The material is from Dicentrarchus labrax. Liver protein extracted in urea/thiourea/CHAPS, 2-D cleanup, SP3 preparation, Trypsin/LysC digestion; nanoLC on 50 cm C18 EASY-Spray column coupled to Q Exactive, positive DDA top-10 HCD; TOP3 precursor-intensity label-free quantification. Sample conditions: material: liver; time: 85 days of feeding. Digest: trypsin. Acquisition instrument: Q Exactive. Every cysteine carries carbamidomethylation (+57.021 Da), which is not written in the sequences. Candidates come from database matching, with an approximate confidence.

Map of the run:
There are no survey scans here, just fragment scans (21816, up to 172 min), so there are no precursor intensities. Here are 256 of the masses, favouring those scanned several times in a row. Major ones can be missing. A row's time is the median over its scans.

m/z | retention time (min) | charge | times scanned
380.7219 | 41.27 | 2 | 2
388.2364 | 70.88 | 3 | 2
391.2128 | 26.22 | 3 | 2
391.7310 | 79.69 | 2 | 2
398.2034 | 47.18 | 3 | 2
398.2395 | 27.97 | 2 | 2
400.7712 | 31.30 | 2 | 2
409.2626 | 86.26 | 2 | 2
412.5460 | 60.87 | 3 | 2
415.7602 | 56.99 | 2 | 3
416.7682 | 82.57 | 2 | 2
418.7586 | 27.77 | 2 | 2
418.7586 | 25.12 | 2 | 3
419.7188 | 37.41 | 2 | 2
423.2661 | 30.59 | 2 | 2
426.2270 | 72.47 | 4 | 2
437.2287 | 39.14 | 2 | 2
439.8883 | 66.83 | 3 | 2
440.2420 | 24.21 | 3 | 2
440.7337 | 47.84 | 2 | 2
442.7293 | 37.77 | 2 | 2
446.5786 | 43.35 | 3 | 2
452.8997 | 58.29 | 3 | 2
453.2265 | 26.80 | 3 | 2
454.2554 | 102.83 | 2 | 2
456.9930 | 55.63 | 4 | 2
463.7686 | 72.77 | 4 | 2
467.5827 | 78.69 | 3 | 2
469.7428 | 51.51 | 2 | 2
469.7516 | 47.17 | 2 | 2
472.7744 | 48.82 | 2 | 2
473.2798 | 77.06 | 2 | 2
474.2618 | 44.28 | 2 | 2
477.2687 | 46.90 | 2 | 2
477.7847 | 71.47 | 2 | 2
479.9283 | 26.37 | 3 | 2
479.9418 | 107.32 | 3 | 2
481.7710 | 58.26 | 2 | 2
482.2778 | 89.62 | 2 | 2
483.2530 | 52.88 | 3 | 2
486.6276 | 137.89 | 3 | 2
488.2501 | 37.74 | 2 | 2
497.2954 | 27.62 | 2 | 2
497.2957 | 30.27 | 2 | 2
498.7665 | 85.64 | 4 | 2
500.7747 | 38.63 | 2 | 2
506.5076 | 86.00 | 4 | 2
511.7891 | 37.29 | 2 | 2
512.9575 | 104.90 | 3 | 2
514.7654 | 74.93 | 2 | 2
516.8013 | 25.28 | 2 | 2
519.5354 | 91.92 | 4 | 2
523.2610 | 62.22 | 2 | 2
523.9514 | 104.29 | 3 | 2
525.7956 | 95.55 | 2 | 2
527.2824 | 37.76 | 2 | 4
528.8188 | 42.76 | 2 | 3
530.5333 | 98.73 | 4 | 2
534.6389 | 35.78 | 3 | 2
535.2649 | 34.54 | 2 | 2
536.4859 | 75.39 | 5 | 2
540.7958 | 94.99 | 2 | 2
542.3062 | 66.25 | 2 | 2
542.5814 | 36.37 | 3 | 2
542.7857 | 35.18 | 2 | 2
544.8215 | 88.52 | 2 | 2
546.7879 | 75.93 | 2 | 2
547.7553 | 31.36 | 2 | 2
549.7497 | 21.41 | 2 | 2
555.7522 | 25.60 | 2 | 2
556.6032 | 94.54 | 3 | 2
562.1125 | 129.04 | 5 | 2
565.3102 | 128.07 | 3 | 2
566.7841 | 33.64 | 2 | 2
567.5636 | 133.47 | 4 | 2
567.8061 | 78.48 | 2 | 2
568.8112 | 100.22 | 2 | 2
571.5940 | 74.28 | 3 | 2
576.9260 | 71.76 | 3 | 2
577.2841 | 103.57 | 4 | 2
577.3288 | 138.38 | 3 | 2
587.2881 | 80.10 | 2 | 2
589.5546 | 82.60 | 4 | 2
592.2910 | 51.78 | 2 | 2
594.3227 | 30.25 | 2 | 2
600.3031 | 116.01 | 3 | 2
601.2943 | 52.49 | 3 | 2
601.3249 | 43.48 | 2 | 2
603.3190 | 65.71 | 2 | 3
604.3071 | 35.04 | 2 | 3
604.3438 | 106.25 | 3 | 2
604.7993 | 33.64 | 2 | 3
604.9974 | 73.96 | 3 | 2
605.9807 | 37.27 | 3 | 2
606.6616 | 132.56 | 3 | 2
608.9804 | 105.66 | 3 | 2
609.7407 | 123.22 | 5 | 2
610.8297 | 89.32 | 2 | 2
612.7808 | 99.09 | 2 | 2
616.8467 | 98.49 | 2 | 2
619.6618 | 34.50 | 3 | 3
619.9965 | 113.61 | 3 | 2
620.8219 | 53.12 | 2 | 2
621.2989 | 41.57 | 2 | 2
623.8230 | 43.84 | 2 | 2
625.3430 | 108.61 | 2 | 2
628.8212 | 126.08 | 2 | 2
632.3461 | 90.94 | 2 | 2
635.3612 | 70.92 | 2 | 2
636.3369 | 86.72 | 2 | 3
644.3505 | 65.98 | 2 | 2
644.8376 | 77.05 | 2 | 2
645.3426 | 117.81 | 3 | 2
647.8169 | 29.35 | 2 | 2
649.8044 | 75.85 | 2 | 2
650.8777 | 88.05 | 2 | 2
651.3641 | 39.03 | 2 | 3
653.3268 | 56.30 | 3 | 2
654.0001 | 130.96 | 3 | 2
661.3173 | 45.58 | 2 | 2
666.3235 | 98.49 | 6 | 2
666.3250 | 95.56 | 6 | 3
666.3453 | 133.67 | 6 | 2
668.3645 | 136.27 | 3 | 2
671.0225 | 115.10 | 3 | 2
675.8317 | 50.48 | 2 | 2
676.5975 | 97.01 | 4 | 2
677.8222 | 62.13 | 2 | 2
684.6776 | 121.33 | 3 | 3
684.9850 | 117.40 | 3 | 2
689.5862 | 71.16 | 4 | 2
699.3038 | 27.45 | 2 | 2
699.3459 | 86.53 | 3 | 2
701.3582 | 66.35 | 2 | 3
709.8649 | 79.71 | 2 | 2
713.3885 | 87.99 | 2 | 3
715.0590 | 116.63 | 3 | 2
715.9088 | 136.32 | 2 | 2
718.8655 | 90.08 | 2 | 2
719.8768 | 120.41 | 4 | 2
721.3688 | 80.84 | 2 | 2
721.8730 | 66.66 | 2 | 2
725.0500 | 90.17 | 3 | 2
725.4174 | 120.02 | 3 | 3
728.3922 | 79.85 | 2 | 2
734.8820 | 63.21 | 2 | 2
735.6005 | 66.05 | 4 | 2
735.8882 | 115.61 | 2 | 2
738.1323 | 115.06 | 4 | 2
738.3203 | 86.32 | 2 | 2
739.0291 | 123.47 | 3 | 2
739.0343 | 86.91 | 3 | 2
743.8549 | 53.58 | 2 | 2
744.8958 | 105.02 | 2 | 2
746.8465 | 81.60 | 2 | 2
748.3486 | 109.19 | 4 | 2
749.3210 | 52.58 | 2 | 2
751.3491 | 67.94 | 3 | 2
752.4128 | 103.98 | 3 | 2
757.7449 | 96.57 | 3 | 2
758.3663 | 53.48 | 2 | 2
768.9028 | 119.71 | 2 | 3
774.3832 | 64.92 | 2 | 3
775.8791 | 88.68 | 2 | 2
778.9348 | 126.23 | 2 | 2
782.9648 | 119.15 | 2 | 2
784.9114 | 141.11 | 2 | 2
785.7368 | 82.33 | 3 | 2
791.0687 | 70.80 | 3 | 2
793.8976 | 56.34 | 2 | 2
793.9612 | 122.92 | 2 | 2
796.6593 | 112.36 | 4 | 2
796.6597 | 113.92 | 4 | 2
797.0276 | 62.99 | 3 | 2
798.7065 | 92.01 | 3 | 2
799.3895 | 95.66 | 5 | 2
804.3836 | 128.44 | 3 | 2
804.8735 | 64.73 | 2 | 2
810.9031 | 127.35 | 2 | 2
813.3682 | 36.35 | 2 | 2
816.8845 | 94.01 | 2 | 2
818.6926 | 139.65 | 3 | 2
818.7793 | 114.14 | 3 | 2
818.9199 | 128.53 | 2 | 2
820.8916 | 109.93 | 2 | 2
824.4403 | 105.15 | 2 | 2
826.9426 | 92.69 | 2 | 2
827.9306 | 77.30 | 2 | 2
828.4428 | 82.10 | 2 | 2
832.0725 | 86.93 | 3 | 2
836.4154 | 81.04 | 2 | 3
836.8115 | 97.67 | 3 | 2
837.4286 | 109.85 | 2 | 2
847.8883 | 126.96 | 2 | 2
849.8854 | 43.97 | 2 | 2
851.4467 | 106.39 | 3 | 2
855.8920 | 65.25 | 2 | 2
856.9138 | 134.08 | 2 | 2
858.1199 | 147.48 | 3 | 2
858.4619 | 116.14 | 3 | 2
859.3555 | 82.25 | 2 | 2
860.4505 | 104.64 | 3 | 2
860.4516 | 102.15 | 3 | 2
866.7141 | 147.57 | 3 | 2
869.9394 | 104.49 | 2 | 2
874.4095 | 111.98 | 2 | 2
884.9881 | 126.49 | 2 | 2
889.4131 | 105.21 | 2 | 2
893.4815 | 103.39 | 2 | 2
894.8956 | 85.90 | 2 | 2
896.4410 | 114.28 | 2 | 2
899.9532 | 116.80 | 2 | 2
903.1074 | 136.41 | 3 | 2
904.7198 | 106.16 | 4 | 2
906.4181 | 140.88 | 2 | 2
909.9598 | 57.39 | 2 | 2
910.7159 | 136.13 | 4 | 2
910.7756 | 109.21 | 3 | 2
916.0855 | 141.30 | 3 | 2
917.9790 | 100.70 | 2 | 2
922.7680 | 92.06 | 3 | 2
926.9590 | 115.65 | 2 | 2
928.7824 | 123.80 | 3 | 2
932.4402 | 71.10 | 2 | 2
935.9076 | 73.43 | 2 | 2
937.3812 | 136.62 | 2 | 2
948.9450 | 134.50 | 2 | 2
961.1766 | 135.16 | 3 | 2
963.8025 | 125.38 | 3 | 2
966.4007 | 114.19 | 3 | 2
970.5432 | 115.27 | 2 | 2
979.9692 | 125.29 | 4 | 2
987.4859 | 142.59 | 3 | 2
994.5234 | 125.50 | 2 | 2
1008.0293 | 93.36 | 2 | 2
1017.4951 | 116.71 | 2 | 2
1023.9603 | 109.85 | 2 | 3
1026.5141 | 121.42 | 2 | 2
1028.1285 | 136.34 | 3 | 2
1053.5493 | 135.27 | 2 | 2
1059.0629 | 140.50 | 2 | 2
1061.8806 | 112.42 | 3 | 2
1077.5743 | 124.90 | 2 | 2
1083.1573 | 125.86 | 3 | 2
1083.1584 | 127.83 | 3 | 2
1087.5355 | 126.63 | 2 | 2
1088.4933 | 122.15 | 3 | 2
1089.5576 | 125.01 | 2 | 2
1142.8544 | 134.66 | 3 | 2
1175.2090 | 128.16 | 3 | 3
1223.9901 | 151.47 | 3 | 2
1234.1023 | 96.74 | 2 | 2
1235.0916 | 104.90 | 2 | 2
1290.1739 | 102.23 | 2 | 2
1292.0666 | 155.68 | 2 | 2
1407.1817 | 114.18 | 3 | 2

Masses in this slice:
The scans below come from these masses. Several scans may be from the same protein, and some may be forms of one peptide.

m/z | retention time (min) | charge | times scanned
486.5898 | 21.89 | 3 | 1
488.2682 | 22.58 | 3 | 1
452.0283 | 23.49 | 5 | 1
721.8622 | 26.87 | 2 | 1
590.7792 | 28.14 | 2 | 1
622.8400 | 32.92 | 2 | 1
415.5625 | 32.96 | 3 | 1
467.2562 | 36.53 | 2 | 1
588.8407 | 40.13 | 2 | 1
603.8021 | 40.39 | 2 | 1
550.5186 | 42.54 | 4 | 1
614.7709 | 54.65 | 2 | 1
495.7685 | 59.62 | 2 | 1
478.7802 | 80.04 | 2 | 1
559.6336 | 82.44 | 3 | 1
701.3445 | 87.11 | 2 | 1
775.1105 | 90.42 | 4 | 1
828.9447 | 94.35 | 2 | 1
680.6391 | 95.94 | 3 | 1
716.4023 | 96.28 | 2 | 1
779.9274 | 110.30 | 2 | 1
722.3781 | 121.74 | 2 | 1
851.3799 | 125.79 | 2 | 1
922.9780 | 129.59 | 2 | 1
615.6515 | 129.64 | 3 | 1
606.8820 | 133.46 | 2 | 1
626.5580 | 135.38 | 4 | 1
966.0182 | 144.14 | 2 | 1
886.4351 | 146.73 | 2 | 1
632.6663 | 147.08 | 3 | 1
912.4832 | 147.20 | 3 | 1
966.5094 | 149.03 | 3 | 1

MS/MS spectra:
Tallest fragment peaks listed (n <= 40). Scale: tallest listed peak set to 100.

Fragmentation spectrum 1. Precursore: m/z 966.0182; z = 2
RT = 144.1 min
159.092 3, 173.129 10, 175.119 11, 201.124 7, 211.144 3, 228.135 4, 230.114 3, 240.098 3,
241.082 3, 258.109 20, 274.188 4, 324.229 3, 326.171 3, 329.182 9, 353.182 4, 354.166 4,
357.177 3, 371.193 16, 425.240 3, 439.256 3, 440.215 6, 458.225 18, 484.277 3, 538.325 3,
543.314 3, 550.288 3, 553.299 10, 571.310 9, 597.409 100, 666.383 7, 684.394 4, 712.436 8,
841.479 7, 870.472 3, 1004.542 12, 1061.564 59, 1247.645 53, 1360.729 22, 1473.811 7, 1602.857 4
Ions assigned: y5 = 597.409, y9 = 1061.564, y10 = 1247.645, y11 = 1360.729, internal QE = 258.109, b4 = 458.225, internal QEL = 371.193, y8 = 1004.542, y1 = 175.119, a2 = 173.129, b5-H2O = 553.299, b3 = 329.182, b5 = 571.310, y6 = 712.436, b6-H2O = 666.383, y7 = 841.479, b2 = 201.124, y12 = 1473.811, b4-H2O = 440.215, y2 = 274.188, b6 = 684.394, internal QEL-H2O = 353.182, internal VQ = 228.135, y13 = 1602.857, internal DPL = 326.171, a5 = 543.314, internal VQE = 357.177, internal QELL = 484.277, internal DPLL = 439.256, imm W = 159.092, internal QE-CO = 230.114, internal PLL = 324.229, internal PL = 211.144, b7 = 870.472, internal QE-H2O = 240.098
Proposed sequence: TVQELLWGYEDPLLVR
Chance of being right: 99%

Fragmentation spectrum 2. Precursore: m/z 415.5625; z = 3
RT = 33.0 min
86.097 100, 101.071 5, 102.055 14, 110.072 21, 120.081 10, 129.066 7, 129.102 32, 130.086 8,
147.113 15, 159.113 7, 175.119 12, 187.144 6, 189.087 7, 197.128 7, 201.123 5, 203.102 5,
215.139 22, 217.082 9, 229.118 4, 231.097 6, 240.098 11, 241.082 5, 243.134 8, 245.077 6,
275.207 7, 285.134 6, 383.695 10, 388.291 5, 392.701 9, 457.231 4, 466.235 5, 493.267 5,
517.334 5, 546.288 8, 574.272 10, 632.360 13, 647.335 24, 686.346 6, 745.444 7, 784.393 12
Ions assigned: imm L/I = 86.097, y1-H2O = 129.102, a2 = 215.139, y1 = 147.113, imm E = 102.055, y5 = 632.360, internal DE-CO = 217.082, b2 = 243.134, y1-NH3 = 130.086, y2 = 275.207, y6 = 745.444, internal DE = 245.077, y3 = 388.291, y4 = 517.334, imm Q = 101.071, y8-NH3^2 = 493.267, internal ID-CO = 201.123, internal ID = 229.118
Proposed sequence: LEQEIDELKK
Chance of being right: 99%

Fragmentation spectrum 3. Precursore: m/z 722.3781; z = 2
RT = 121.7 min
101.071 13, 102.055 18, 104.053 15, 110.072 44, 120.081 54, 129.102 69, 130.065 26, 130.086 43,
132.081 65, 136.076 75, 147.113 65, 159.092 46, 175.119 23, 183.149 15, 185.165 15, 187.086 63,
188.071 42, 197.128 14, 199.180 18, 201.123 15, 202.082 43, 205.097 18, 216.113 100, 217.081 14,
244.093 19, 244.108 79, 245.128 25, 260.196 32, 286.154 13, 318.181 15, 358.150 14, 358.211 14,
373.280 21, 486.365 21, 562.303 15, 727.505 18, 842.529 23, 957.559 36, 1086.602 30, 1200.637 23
Ions assigned: a2 = 216.113, b2 = 244.108, y1-H2O = 129.102, y1 = 147.113, imm W = 159.092, y1-NH3 = 130.086, y8 = 957.559, y2 = 260.196, y9 = 1086.602, y7 = 842.529, y10 = 1200.637, y4 = 486.365, y3 = 373.280, internal NE = 244.093, y6 = 727.505, imm E = 102.055, b3 = 358.150, imm Q = 101.071
Proposed sequence: GWNEDDLQLLIK
Chance of being right: 99%

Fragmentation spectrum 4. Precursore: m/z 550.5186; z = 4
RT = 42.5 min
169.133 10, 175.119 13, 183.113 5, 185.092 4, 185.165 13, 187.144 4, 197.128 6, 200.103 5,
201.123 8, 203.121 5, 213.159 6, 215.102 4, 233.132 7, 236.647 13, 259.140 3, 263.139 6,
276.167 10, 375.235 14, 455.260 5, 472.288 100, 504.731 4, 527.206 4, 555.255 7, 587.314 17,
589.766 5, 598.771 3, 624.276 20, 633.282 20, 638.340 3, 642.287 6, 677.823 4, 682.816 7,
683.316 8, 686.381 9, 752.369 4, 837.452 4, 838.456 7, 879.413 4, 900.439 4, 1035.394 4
Ions assigned: y4 = 472.288, b12-H2O^2 = 633.282, y5 = 587.314, y3 = 375.235, a2 = 185.165, y1 = 175.119, y4^2 = 236.647, y2 = 276.167, internal PV-CO = 169.133, y6 = 686.381, internal VT = 201.123, b13-H2O^2+i = 683.316, b13-H2O^2 = 682.816, b10^2 = 555.255, internal PV = 197.128, b2 = 213.159, b12^2 = 642.287, b11-H2O^2 = 589.766, y4-NH3 = 455.260, internal VT-H2O = 183.113, internal VD = 215.102, b8 = 879.413, b9^2 = 504.731, b11^2 = 598.771, y2-NH3 = 259.140
Proposed sequence: LVSSHSMHETSSVMVDPVTR
Chance of being right: 99%

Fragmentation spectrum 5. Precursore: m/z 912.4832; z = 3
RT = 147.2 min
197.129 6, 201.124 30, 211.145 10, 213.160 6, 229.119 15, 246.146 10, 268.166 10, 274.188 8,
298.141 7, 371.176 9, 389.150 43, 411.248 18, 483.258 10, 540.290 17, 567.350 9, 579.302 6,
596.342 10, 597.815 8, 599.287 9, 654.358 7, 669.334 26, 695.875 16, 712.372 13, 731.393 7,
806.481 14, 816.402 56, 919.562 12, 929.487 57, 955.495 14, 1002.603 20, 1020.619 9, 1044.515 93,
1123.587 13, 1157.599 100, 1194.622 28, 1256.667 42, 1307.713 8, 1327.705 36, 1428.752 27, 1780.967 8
Ions assigned: y9 = 1157.599, y8 = 1044.515, y7 = 929.487, y6 = 816.402, b3 = 389.150, y10 = 1256.667, y11 = 1327.705, a2 = 201.124, b11 = 1194.622, y12 = 1428.752, y5 = 669.334, y3 = 411.248, y4 = 540.290, b13-H2O^2 = 695.875, b2 = 229.119, b8 = 955.495, b10 = 1123.587, b6 = 712.372, internal PI = 211.145, internal PILKD = 567.350, internal ICP = 371.176, b5 = 599.287, y2 = 274.188, b12 = 1307.713, y16 = 1780.967, b11^2 = 597.815, b12^2 = 654.358, b14-H2O^2 = 731.393, y9^2 = 579.302, internal VI = 213.160
Proposed sequence: DICPILKDPAALTAVIDLFEEHVR
Chance of being right: 99%

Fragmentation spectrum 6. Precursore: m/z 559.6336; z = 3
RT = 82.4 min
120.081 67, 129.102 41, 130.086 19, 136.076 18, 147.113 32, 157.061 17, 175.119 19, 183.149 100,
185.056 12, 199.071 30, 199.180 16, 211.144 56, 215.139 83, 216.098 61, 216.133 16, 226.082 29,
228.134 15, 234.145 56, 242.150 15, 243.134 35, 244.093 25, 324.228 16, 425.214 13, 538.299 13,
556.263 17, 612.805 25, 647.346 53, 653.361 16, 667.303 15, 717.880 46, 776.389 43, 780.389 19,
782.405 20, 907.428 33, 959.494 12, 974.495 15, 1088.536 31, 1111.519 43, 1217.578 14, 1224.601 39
Ions assigned: a2 = 215.139, imm F = 120.081, y2 = 234.145, y12^2 = 717.880, y1-H2O = 129.102, b2 = 243.134, y1 = 147.113, y13^2 = 782.405, y1-NH3 = 130.086, y2-H2O = 216.133, y11^2 = 653.361
Proposed sequence: LEEFGREELLNISK
Chance of being right: 90%

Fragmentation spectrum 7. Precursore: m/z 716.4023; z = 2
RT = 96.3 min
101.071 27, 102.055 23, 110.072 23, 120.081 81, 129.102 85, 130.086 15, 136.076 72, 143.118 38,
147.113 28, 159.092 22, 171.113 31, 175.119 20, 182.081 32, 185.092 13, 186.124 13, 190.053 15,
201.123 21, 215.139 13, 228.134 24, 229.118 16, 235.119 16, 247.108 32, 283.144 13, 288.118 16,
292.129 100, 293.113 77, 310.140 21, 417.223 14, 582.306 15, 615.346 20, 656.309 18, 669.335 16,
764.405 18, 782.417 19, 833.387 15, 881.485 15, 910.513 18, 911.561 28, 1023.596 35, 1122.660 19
Ions assigned: y2-H2O = 292.129, imm F = 120.081, y2-NH3 = 293.113, imm Y = 136.076, b9 = 1023.596, y1 = 182.081, imm Q = 101.071, imm H = 110.072, y2 = 310.140, b10 = 1122.660, b8 = 910.513, internal PHSLFS = 669.335, internal PHSLF = 582.306
Proposed sequence: LKPHSLFSLVQY
Chance of being right: 90%

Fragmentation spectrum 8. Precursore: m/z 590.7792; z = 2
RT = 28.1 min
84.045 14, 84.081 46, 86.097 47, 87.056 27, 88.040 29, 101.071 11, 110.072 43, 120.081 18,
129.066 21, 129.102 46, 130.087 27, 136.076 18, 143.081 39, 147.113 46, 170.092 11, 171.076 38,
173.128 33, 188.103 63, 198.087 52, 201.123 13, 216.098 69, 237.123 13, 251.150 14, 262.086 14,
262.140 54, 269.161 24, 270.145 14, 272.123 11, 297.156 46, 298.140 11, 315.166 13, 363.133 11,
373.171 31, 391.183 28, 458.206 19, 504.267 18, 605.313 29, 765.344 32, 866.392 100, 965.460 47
Ions assigned: y7 = 866.392, b2 = 216.098, a2 = 188.103, y2 = 262.140, b2-H2O = 198.087, imm L/I = 86.097, y8 = 965.460, y1-H2O = 129.102, imm K-NH3 = 84.081, y1 = 147.113, b3-H2O = 297.156, internal TV-CO = 173.128, y6 = 765.344, y3-H2O = 373.171, y5 = 605.313, imm D = 88.040, y3 = 391.183, a1 = 87.056, y1-NH3 = 130.087, y4 = 504.267, imm E-H2O = 84.045, internal TC = 262.086, internal TV = 201.123, b3 = 315.166, internal TCT = 363.133, b3-NH3 = 298.140
Proposed sequence: NTVTCTIEDK
Chance of being right: 99%

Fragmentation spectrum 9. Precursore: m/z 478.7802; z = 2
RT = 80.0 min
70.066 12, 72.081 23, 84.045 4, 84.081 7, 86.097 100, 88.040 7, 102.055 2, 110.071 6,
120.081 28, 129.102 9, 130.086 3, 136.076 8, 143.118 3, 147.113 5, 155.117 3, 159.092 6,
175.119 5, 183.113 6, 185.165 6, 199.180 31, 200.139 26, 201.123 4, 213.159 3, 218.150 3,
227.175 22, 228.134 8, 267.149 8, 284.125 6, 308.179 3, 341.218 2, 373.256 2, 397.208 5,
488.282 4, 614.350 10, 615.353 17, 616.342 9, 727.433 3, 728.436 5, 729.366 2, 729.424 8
Ions assigned: imm L/I = 86.097, a2 = 200.139, y5 = 616.342, b2 = 228.134, y6 = 729.424, y1 = 175.119, imm E-H2O = 84.045, y4 = 488.282, b3 = 341.218, imm E = 102.055
Proposed sequence: INLQIEAR
Chance of being right: 45%
Alternatives: NLLQDVVR 10%
The evidence is split between these peptides.

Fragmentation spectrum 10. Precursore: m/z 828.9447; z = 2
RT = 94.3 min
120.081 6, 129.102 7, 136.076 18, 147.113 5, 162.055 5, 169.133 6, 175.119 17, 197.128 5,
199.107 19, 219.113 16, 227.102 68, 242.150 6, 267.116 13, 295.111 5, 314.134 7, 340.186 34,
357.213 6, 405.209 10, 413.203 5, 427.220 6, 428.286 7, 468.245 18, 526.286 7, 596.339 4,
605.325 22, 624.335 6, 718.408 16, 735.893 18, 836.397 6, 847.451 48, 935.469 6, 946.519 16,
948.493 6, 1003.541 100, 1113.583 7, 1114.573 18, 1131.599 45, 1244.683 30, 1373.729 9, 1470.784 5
Ions assigned: y9 = 1003.541, internal PE = 227.102, y7 = 847.451, y10 = 1131.599, internal PEL = 340.186, y11 = 1244.683, y5 = 605.325, internal PE-CO = 199.107, internal PELQ = 468.245, y10-NH3 = 1114.573, y13^2 = 735.893, y1 = 175.119, y6 = 718.408, y8 = 946.519, y3 = 405.209, y12 = 1373.729, b5 = 526.286, internal SPE = 314.134, y10-H2O = 1113.583, internal PELQGV = 624.335, internal LQ = 242.150, internal SPEL = 427.220, y13 = 1470.784, b4 = 413.203
Proposed sequence: VSPELQGVEISITER
Chance of being right: 99%

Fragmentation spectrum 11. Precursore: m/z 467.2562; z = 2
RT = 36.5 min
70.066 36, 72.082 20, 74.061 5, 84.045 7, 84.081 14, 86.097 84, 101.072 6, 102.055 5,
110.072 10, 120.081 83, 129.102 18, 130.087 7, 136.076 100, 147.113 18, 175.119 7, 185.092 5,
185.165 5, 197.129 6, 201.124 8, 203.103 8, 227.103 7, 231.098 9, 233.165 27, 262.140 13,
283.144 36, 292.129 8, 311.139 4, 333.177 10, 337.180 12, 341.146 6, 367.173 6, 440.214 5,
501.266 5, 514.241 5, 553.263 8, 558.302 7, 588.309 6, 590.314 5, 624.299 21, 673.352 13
Ions assigned: imm L/I = 86.097, imm F = 120.081, imm P = 70.066, a2 = 233.165, imm V = 72.082, y1-H2O = 129.102, y1 = 147.113, imm K-NH3 = 84.081, y6 = 673.352, y6^2 = 337.180, y1-NH3 = 130.087, imm E-H2O = 84.045, internal PE = 227.103, internal PEN = 341.146, internal PENV = 440.214, imm E = 102.055
Proposed sequence: FLPENVSK
Chance of being right: 85%

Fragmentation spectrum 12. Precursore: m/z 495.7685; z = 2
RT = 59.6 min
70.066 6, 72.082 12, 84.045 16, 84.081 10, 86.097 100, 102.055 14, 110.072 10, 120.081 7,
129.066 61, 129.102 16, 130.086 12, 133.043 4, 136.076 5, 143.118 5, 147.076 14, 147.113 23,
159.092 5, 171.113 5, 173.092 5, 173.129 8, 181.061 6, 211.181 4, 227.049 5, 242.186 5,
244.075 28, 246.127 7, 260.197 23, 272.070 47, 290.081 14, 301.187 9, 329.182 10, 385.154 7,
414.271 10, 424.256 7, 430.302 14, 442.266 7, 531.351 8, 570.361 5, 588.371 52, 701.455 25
Ions assigned: imm L/I = 86.097, y6 = 588.371, b2-H2O = 272.070, y7 = 701.455, y2 = 260.197, y1 = 147.113, y1-H2O = 129.102, imm E-H2O = 84.045, b2 = 290.081, a1 = 102.055, y4 = 430.302, y1-NH3 = 130.086, imm K-NH3 = 84.081, internal LGTG = 329.182, y5 = 531.351, b3-H2O = 385.154, y6-H2O = 570.361, internal LG-CO = 143.118, y2-H2O = 242.186, internal LG = 171.113, imm C(cam) = 133.043
Proposed sequence: ECLGTGLLK
Chance of being right: 99%

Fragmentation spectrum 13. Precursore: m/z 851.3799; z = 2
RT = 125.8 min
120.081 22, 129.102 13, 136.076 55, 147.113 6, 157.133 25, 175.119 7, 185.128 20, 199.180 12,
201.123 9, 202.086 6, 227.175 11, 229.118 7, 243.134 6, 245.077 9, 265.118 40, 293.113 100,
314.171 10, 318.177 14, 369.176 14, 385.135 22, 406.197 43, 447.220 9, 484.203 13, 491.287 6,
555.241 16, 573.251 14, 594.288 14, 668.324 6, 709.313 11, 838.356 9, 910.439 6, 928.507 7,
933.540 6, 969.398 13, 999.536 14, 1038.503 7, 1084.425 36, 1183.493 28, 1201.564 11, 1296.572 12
Ions assigned: b2 = 293.113, imm Y = 136.076, b3 = 406.197, a2 = 265.118, y9 = 1084.425, y10 = 1183.493, imm F = 120.081, y5 = 594.288, y3 = 318.177, y8 = 969.398, y1-H2O = 129.102, internal LL-CO = 199.180, y11 = 1296.572, internal LL = 227.175, y6 = 709.313, internal ED = 245.077, y4 = 447.220, y7 = 838.356, y1 = 147.113, internal EL = 243.134
Proposed sequence: YELLVDMEDFEGNK
Chance of being right: 90%

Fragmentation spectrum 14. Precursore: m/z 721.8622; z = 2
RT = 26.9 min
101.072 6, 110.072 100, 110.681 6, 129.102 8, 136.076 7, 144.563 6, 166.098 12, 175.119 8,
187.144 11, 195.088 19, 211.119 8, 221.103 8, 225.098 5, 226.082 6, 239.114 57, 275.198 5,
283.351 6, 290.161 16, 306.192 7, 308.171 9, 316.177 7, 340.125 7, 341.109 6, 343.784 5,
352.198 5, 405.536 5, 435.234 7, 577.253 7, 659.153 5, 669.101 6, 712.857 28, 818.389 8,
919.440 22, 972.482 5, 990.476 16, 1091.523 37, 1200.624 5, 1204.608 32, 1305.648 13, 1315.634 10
Ions assigned: imm H = 110.072, b2 = 239.114, y10 = 1091.523, y11 = 1204.608, precursor-H2O^2 = 712.857, y8 = 919.440, y9 = 990.476, y12 = 1305.648, a2 = 211.119, y7 = 818.389, y1 = 175.119, b2-H2O = 221.103, b4-H2O = 435.234, y5 = 577.253, imm Q = 101.072, b3 = 352.198
Proposed sequence: HTITATLQCAGNR
Chance of being right: 99%

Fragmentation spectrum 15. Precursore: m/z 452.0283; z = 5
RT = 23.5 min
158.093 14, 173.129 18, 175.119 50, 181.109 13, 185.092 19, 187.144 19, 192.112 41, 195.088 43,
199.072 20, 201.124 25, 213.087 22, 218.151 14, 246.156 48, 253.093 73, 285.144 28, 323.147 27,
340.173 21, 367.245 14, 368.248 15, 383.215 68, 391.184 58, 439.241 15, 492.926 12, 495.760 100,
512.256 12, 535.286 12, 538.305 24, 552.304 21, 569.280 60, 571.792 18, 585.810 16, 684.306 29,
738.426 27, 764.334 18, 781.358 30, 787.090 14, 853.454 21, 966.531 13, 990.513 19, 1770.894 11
Ions assigned: b9^2 = 495.760, b2 = 253.093, y3 = 383.215, y5 = 569.280, y7^2 = 391.184, y1 = 175.119, y2 = 246.156, y3^2 = 192.112, y7 = 781.358, y6 = 684.306, y5^2 = 285.144, internal LS = 201.124, internal DP = 213.087, b10^2 = 552.304, internal DP-CO = 185.092, b9 = 990.513, internal LS-CO = 173.129, y7-NH3 = 764.334, internal RPL = 367.245, y1-NH3 = 158.093, y4 = 512.256
Proposed sequence: HDLSGRPLNIKEDPDGEHAR
Chance of being right: 99%

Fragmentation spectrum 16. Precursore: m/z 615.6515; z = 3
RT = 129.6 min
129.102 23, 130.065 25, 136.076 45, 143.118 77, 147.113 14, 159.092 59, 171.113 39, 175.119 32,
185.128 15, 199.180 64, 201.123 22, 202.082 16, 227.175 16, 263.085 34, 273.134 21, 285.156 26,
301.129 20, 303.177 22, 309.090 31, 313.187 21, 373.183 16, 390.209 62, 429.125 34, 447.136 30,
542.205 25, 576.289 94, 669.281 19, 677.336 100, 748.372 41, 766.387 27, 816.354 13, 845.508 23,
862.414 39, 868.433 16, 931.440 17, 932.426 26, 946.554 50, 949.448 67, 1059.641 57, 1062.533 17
Ions assigned: y6 = 677.336, y5 = 576.289, a2 = 143.118, y9 = 949.448, y4 = 390.209, imm W = 159.092, y7 = 748.372, y8 = 862.414, b2 = 171.113, y1 = 175.119, b8-NH3 = 766.387, y9-NH3 = 932.426, b3 = 285.156, y3 = 303.177, internal IS = 201.123, internal GIAA = 313.187, internal NW-CO = 273.134, internal NW = 301.129, y9-H2O = 931.440, y10 = 1062.533, internal SN = 202.082, y4-NH3 = 373.183, internal IA = 185.128
Proposed sequence: GLNWGIAAISNATWSGAR
Chance of being right: 99%

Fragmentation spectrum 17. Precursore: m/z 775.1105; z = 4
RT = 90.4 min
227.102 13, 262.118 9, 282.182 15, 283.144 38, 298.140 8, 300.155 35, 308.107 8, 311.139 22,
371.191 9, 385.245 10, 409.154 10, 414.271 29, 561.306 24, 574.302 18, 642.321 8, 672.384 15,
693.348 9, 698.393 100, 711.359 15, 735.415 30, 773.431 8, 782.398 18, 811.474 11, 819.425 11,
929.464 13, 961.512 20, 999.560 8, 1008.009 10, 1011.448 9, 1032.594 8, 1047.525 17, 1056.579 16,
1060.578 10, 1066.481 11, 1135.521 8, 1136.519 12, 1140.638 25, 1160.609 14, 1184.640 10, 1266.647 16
Ions assigned: y4 = 414.271, y7 = 782.398, y5 = 574.302, y6 = 711.359, y8 = 929.464, b19^2 = 1011.448
Proposed sequence: APWGCVGHGSLYHSQSPEAFFAHCPGIK
Chance of being right: 60%

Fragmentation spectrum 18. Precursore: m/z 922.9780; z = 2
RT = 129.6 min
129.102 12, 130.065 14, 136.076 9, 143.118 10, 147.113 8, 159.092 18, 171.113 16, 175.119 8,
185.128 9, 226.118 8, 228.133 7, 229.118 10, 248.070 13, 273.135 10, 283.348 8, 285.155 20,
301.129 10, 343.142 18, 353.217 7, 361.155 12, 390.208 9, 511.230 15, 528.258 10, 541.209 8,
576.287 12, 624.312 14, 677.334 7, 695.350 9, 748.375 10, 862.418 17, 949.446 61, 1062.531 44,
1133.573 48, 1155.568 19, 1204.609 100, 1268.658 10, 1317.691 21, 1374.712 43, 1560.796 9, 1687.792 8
The same neutral mass as scan 16, in a different charge state and at about the same time. Shared peaks include scan 16's y1, y4, y5, y6, y7, y8, y9 and y10.
Ions assigned: y12 = 1204.609, y9 = 949.446, y11 = 1133.573, y10 = 1062.531, y14 = 1374.712, y13 = 1317.691, b3 = 285.155, imm W = 159.092, y8 = 862.418, b2 = 171.113, b5-NH3 = 511.230, b6-NH3 = 624.312, y5 = 576.287, internal NW = 301.129, a2 = 143.118, y7 = 748.375, b5 = 528.258, internal NW-CO = 273.135, y4 = 390.208, b7-NH3 = 695.350, internal IA = 185.128, y15 = 1560.796, y1 = 175.119, y6 = 677.334, internal LN = 228.133
Proposed sequence: GLNWGIAAISNATWSGAR
Chance of being right: 99%

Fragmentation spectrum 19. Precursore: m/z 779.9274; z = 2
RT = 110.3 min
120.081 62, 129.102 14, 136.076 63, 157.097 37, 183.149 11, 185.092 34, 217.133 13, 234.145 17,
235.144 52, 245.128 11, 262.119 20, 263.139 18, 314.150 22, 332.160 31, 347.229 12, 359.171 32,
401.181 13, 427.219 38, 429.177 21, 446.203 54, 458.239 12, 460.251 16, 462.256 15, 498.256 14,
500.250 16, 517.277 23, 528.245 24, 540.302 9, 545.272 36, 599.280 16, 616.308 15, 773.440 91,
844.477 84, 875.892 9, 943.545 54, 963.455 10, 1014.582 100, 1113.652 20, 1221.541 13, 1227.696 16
Ions assigned: y10 = 1014.582, y7 = 773.440, y8 = 844.477, imm F = 120.081, b4 = 446.203, y9 = 943.545, internal PTLD = 427.219, a2 = 157.097, b5 = 545.272, b2 = 185.092, internal PFN = 359.171, b3 = 332.160, b5-NH3 = 528.245, a5 = 517.277, b3-H2O = 314.150, b4-NH3 = 429.177, internal FN = 262.119, y11 = 1113.652, y2 = 234.145, y12 = 1227.696, b6-NH3 = 599.280, y4 = 462.256, b6 = 616.308, y1-H2O = 129.102, internal PF-CO = 217.133, internal PFNV = 458.239, y3 = 347.229, internal PF = 245.128, internal PTLDL = 540.302
Proposed sequence: SPFNVAVAPTLDLSK
Chance of being right: 99%

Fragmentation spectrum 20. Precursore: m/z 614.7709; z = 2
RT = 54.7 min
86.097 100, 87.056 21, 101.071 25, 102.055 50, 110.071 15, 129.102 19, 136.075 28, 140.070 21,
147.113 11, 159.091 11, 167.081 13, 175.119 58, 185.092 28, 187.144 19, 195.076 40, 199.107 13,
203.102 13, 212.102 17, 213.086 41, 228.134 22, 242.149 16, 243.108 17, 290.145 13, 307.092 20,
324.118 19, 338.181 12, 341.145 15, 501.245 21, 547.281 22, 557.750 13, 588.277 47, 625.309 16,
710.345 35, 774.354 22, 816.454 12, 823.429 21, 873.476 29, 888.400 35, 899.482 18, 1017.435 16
Ions assigned: y1 = 175.119, imm E = 102.055, y4 = 588.277, b2-NH3 = 195.076, y6 = 888.400, imm Y = 136.075, y5 = 774.354, a1 = 87.056, y3 = 501.245, b3-NH3 = 324.118, b2 = 212.102, y7 = 1017.435, b3 = 341.145, y8^2 = 557.750, y2 = 338.181, imm W = 159.091
Proposed sequence: NPENWSYYR
Chance of being right: 99%

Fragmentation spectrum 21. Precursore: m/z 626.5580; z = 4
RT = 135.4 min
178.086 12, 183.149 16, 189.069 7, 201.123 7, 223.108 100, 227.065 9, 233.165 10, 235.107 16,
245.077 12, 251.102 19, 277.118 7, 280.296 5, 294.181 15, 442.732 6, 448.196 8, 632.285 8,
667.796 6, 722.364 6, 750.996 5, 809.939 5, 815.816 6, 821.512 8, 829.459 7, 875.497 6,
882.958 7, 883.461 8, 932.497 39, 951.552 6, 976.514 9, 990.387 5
Ions assigned: a2 = 223.108, b2 = 251.102, y2 = 294.181, internal ED = 245.077, y8 = 976.514, internal ED-H2O = 227.065, y15^2+i = 883.461, internal EF = 277.118, y7 = 829.459, y15^2 = 882.958
Proposed sequence: SYEDFPGPPTHWLFGHVLEFK
Chance of being right: 90%

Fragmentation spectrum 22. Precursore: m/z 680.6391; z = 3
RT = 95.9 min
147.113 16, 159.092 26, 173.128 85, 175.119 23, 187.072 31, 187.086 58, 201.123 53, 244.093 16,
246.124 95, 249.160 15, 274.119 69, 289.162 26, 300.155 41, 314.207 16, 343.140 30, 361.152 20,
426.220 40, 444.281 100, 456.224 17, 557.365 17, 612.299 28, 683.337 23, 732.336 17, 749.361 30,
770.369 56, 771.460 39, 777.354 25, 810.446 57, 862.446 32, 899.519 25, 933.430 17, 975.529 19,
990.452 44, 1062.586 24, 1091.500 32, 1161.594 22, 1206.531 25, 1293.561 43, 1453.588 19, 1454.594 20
Ions assigned: a2 = 246.124, internal SL-CO = 173.128, b2 = 274.119, y6 = 770.369, internal SL = 201.123, y8 = 990.452, y11 = 1293.561, y3 = 426.220, y9 = 1091.500, b3-H2O = 343.140, y4 = 612.299, imm W = 159.092, y2 = 289.162, y10 = 1206.531, y1 = 175.119, y5 = 683.337, b3 = 361.152, y12+i = 1454.594, y12 = 1453.588, y7 = 933.430, b4-H2O = 456.224, internal SLL = 314.207
Proposed sequence: SWSLLCSDTGYSAWHNR
Chance of being right: 99%

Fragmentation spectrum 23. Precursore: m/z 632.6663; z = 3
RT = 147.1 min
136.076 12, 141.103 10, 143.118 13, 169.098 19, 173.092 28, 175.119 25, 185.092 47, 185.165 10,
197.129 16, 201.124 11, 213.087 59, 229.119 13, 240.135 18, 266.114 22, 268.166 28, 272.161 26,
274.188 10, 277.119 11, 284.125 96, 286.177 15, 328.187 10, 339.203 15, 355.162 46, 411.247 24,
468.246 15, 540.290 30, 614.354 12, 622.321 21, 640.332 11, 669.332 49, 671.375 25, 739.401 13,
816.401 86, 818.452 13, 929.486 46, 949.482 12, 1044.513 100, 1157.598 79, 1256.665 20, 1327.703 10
Compared with scan 5, the neutral mass is about 839.45 Da lighter. Shared peaks include scan 5's y4, y5, y6, y7, y8, y9, y10 and y11. Shifted by that mass: scan 5's b11 to 355.162 (b4 here).
Ions assigned: y8 = 1044.513, b3 = 284.125, y6 = 816.401, y9 = 1157.598, b2 = 213.087, y5 = 669.332, a2 = 185.092, b4 = 355.162, y7 = 929.486, y4 = 540.290, internal ALT-H2O = 268.166, internal TA = 173.092, internal TAV = 272.161, y1 = 175.119, y3 = 411.247, b3-H2O = 266.114, b7-H2O = 622.321, y10 = 1256.665, internal PA = 169.098, internal PAA = 240.135, b5 = 468.246, internal ALT = 286.177, b8 = 739.401, internal ID = 229.119, b7 = 640.332, internal FE = 277.119, internal ID-CO = 201.124, y11 = 1327.703, y2 = 274.188, internal VID = 328.187, internal PA-CO = 141.103
Proposed sequence: DPAALTAVIDLFEEHVR
Chance of being right: 99%

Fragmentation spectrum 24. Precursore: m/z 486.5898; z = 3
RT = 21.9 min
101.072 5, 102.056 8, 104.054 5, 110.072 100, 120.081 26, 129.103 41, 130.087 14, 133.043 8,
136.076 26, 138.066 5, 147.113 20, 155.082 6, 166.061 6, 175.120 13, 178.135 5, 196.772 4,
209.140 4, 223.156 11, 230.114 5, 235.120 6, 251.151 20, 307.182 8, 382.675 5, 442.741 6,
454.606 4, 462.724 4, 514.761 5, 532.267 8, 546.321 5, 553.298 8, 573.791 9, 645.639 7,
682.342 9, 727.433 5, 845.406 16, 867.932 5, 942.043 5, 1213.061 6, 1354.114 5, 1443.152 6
Ions assigned: imm H = 110.072, y1-H2O = 129.103, imm Y = 136.076, imm F = 120.081, b2 = 251.151, y1 = 147.113, y7 = 845.406, y1-NH3 = 130.087, a2 = 223.156, b10-H2O^2 = 573.791, y6 = 682.342, imm E = 102.056, y5 = 553.298, b9^2 = 532.267, b5^2 = 307.182, internal PH = 235.120
Proposed sequence: HLKPHYESATFK
Chance of being right: 99%

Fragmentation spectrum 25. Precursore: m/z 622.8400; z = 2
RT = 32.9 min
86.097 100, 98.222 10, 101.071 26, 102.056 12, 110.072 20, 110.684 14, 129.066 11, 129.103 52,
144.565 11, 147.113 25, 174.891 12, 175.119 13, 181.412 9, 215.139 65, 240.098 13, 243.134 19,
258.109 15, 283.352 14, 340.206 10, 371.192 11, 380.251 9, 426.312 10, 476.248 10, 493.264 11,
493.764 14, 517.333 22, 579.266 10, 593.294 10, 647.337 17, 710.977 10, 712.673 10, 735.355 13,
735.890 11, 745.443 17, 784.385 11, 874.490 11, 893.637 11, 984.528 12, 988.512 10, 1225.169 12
Same neutral mass as scan 2, in a different charge state and at about the same time. Recurring here: scan 2's b2, y1, y4 and y6.
Ions assigned: imm L/I = 86.097, a2 = 215.139, y1-H2O = 129.103, imm Q = 101.071, y1 = 147.113, y4 = 517.333, b2 = 243.134, y6 = 745.443, internal EQ = 258.109, y8-NH3^2+i = 493.764, internal EQ-H2O = 240.098, imm E = 102.056, y8-H2O = 984.528, y8-NH3^2 = 493.264, b3 = 371.192, y7 = 874.490
Proposed sequence: LEQEIDELKK
Chance of being right: 99%

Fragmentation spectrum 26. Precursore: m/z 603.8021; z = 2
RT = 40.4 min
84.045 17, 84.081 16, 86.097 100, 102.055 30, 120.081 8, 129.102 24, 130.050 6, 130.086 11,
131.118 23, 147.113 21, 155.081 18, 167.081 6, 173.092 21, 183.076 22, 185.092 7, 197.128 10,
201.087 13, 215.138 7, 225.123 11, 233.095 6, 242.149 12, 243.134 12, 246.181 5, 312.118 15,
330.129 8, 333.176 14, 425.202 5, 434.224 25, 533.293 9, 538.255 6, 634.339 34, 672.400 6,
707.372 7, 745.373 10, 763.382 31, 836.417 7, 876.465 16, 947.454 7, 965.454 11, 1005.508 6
Ions assigned: imm L/I = 86.097, imm E = 102.055, y1-H2O = 129.102, y1 = 147.113, imm E-H2O = 84.045, imm K-NH3 = 84.081, b2 = 242.149, y8 = 965.454, b2-NH3 = 225.123, y1-NH3 = 130.086, imm F = 120.081, y8-H2O = 947.454, y7 = 836.417, y6 = 707.372, y9-H2O^2 = 538.255, y2 = 246.181
Proposed sequence: LQEEGEQFVK
Chance of being right: 95%
Another precursor seems to contribute: EAELETVTGEK (2+), giving b2 = 201.087, b3 = 330.129, y3 = 333.176, y4 = 434.224, y5 = 533.293, y6 = 634.339, y7 = 763.382, y8 = 876.465, y9 = 1005.508

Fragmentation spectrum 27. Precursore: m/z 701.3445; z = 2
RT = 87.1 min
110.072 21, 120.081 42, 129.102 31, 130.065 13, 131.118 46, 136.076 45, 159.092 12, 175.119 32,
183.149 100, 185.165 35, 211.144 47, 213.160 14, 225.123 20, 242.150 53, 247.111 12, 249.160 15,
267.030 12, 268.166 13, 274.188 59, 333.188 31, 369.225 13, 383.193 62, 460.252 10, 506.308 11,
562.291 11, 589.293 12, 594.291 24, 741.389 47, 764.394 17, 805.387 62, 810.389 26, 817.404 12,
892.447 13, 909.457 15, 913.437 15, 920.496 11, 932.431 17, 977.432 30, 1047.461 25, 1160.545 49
Ions assigned: y2 = 274.188, b2 = 242.150, y10 = 1160.545, y1 = 175.119, y9 = 1047.461, b2-NH3 = 225.123, y8 = 932.431, y5 = 589.293, y7 = 817.404, y4 = 460.252
Proposed sequence: LQLDDDLEADVR
Chance of being right: 99%

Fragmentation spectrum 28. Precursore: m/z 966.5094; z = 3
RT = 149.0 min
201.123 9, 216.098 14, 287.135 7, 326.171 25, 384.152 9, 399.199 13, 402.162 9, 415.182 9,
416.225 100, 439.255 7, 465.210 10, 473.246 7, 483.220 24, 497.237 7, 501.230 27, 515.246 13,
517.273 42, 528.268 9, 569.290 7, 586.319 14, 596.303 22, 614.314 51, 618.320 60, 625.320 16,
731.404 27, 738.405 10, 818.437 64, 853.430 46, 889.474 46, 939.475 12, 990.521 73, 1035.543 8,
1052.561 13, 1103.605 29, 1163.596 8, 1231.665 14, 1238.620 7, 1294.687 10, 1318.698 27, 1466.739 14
Ions assigned: y4 = 416.225, y10 = 990.521, y8 = 818.437, y6 = 618.320, b7 = 614.314, y9 = 889.474, y5 = 517.273, y11 = 1103.605, b6 = 501.230, y13 = 1318.698, y7 = 731.404, internal DIP = 326.171, b6-H2O = 483.220, b7-H2O = 596.303, internal PLDIGE = 625.320, a7 = 586.319, b15 = 1466.739, internal SQ = 216.098, y12 = 1231.665, b11 = 1052.561, y4-NH3 = 399.199, b10 = 939.475, internal DIGE = 415.182, internal IS = 201.123, internal GSAA = 287.135, b13 = 1238.620, internal DIPL = 439.255
Proposed sequence: VGSAADIPLDIGELDISQLTASLTTPSGR
Chance of being right: 99%

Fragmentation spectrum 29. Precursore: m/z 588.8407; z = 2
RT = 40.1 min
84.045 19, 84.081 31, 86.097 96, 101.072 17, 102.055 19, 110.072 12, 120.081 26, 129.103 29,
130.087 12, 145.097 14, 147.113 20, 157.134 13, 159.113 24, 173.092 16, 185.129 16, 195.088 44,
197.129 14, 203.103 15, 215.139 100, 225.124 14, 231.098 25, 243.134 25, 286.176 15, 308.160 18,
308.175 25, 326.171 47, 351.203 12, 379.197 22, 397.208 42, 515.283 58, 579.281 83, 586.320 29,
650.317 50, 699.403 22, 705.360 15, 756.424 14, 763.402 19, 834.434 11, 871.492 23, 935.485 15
Ions assigned: imm L/I = 86.097, b2 = 195.088, imm K-NH3 = 84.081, y1-H2O = 129.103, b3 = 308.175, y7 = 699.403, y1 = 147.113, imm E = 102.055, imm E-H2O = 84.045, y8 = 756.424, imm H = 110.072, y1-NH3 = 130.087
Proposed sequence: GHLLGPAGVEVK
Chance of being right: 90%

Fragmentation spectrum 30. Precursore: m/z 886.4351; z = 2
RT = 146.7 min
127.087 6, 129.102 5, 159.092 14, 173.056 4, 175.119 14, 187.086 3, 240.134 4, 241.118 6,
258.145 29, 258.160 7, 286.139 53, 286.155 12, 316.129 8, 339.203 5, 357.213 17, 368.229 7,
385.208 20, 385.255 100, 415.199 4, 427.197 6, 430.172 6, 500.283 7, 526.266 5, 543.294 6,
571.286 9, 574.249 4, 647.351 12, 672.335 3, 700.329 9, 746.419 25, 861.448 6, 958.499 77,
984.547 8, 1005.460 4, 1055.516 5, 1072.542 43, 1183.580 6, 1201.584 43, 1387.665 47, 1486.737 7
Ions assigned: y3 = 385.255, y8 = 958.499, b3 = 286.139, y11 = 1387.665, y9 = 1072.542, y10 = 1201.584, a3 = 258.145, y6 = 746.419, b4 = 385.208, a4 = 357.213, imm W = 159.092, y1 = 175.119, internal VW = 286.155, y5 = 647.351, b5 = 571.286, b6 = 700.329, internal WE = 316.129, y12 = 1486.737, internal VW-CO = 258.160, y4 = 500.283, y3-NH3 = 368.229, internal WEN = 430.172, y10-H2O = 1183.580, y7 = 861.448, a5 = 543.294, y9-NH3 = 1055.516, internal VWE = 415.199, b2 = 173.056, internal PDVFD = 574.249, a6 = 672.335
Proposed sequence: N(+0.98)GIVWENPDVFDPLR
Chance of being right: 98%

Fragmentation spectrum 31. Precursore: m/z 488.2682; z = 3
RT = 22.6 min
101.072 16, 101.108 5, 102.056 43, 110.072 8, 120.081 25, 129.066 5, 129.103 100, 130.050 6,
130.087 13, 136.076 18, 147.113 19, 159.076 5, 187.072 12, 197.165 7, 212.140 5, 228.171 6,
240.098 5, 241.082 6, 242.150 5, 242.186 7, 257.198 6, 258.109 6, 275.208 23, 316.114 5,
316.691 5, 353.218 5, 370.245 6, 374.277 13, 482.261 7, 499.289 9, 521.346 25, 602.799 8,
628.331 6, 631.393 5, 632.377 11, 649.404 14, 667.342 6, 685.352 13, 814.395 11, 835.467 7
Ions assigned: y1-H2O = 129.103, imm E = 102.056, y4 = 521.346, imm F = 120.081, y2 = 275.208, y1 = 147.113, imm Q = 101.072, y5 = 649.404, y3 = 374.277, b6 = 685.352, y1-NH3 = 130.087, internal EG = 187.072, b7 = 814.395, y5-NH3 = 632.377, b4 = 499.289, y10-NH3^2 = 602.799, y7 = 835.467, precursor-H2O^3 = 482.261, b2 = 242.186, internal QE = 258.109, internal VK = 228.171, y2-H2O = 257.198, b3 = 370.245, b5 = 628.331, b6-H2O = 667.342, internal LQ = 242.150, y5-NH3^2 = 316.691, a1 = 101.108, internal QE-H2O = 240.098, b3-NH3 = 353.218, internal EEG = 316.114, internal EG-CO = 159.076
Proposed sequence: KLQEEGEQFVKK
Chance of being right: 99%

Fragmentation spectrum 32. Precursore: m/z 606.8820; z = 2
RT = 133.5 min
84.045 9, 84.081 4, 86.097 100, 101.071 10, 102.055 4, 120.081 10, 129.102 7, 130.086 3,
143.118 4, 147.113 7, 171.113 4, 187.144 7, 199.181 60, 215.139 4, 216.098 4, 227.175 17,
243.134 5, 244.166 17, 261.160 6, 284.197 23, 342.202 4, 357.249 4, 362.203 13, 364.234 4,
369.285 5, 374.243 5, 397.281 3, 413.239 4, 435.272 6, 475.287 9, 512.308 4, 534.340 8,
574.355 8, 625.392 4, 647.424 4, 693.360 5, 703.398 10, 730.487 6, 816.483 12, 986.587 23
Ions assigned: imm L/I = 86.097, a2 = 199.181, b3 = 284.197, y9 = 986.587, b2 = 227.175, y3 = 362.203, y7 = 816.483, y6 = 703.398, imm Q = 101.071, y4 = 475.287, imm E-H2O = 84.045, y5 = 574.355, y1 = 147.113, y1-H2O = 129.102, a4 = 369.285, internal LE = 243.134, imm E = 102.055, internal IG = 171.113, imm K-NH3 = 84.081, internal GLLE = 413.239, internal IG-CO = 143.118, internal LEV = 342.202, internal SQ = 216.098, internal LE-CO = 215.139, b4 = 397.281, y1-NH3 = 130.086
Proposed sequence: LIGLLEVLSQK
Chance of being right: 99%

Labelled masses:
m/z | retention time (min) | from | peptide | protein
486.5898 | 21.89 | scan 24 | HLKPHYESATFK | ftr82
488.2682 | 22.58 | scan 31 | KLQEEGEQFVKK | scp2b
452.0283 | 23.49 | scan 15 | HDLSGRPLNIKEDPDGEHAR | myef2
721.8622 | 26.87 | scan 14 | HTITATLQCAGNR | suox
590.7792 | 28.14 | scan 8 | NTVTCTIEDK | Calponin-homology (CH) domain-containing protein (A0A8C4I1L6)
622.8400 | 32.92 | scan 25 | LEQEIDELKK | ftr82
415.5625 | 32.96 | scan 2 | LEQEIDELKK | ftr82
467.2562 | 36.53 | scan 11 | FLPENVSK | aromatase (A0A8C4FB56)
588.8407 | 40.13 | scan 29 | GHLLGPAGVEVK | nomo
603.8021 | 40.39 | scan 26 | LQEEGEQFVK | scp2b
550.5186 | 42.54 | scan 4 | LVSSHSMHETSSVMVDPVTR | Calponin-homology (CH) domain-containing protein (A0A8C4I1L6)
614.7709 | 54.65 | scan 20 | NPENWSYYR | a variant or close relative of naa15a
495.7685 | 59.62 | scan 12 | ECLGTGLLK | Lysosome membrane protein 2 (A0A8C4F2D3)
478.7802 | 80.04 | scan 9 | INLQIEAR (only a guess) | dsc2l, if the peptide is right
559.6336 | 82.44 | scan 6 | LEEFGREELLNISK | ftr82
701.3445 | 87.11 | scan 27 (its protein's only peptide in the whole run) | LQLDDDLEADVR | snx30 (rests on one peptide)
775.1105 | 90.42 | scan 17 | APWGCVGHGSLYHSQSPEAFFAHCPGIK (uncertain) | bckdhb, if the peptide is right
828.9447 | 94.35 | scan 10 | VSPELQGVEISITER | nomo
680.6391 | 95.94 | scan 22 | SWSLLCSDTGYSAWHNR | ftr82
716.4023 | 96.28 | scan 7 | LKPHSLFSLVQY | aprt
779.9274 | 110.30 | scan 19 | SPFNVAVAPTLDLSK | Calponin-homology (CH) domain-containing protein (A0A8C4I1L6)
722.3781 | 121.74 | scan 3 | GWNEDDLQLLIK | dnajc2
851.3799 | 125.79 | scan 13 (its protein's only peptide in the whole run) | YELLVDMEDFEGNK | Fibrinogen C-terminal domain-containing protein (A0A8C4DSV2) (rests on one peptide)
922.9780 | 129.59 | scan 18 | GLNWGIAAISNATWSGAR | suox
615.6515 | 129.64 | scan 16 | GLNWGIAAISNATWSGAR | suox
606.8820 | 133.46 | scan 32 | LIGLLEVLSQK | Calponin-homology (CH) domain-containing protein (A0A8C4I1L6)
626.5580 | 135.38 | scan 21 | SYEDFPGPPTHWLFGHVLEFK | aromatase (A0A8C4FB56)
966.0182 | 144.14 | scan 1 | TVQELLWGYEDPLLVR | Lysosome membrane protein 2 (A0A8C4F2D3)
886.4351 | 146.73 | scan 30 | N(+0.98)GIVWENPDVFDPLR | aromatase (A0A8C4FB56)
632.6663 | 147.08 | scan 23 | DPAALTAVIDLFEEHVR | aprt
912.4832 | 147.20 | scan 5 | DICPILKDPAALTAVIDLFEEHVR | aprt
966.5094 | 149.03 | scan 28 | VGSAADIPLDIGELDISQLTASLTTPSGR | Calponin-homology (CH) domain-containing protein (A0A8C4I1L6)

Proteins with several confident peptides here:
- Scans 1 and 12: 2 peptides of Lysosome membrane protein 2 (LOC127370461, A0A8C4F2D3). These scans cover residues 175-190 and 323-331 of its 520 residues.
- Scans 2, 6, 22, 24 and 25: 4 peptides of FinTRIM family, member 82 (ftr82, A0A8P4GAA8). These scans cover residues 127-138, 279-288, 346-359 and 495-511 of its 574 residues.
- Scans 4, 8, 19, 28 and 32: 5 peptides of Calponin-homology (CH) domain-containing protein (A0A8C4I1L6). These scans cover residues 76-86, 428-437, 961-975, 1840-1868 and 2429-2448 of its 2552 residues.
- Scans 5, 7 and 23: 3 peptides of Adenine phosphoribosyltransferase (aprt, A0A8P4GEQ2). These scans cover residues 31-54 and 170-181 of its 181 residues.
- Scans 10 and 29: 2 peptides of Nodal modulator 1 (nomo, A0A8C4IBJ2). These scans cover residues 136-147 and 806-820 of its 1221 residues.
- Scans 11, 21 and 30: 3 peptides of aromatase (A0A8C4FB56). These scans cover residues 25-45 and 398-420 of its 492 residues.
- Scans 14, 16 and 18: 2 peptides of Sulfite oxidase (suox, A0A8C4EDH6). These scans cover residues 266-278 and 290-307 of its 572 residues.
- Scans 26 and 31: 2 peptides of Sterol carrier protein 2b (scp2b, A0A8C4E3E0). These scans cover residues 80-91 of its 184 residues.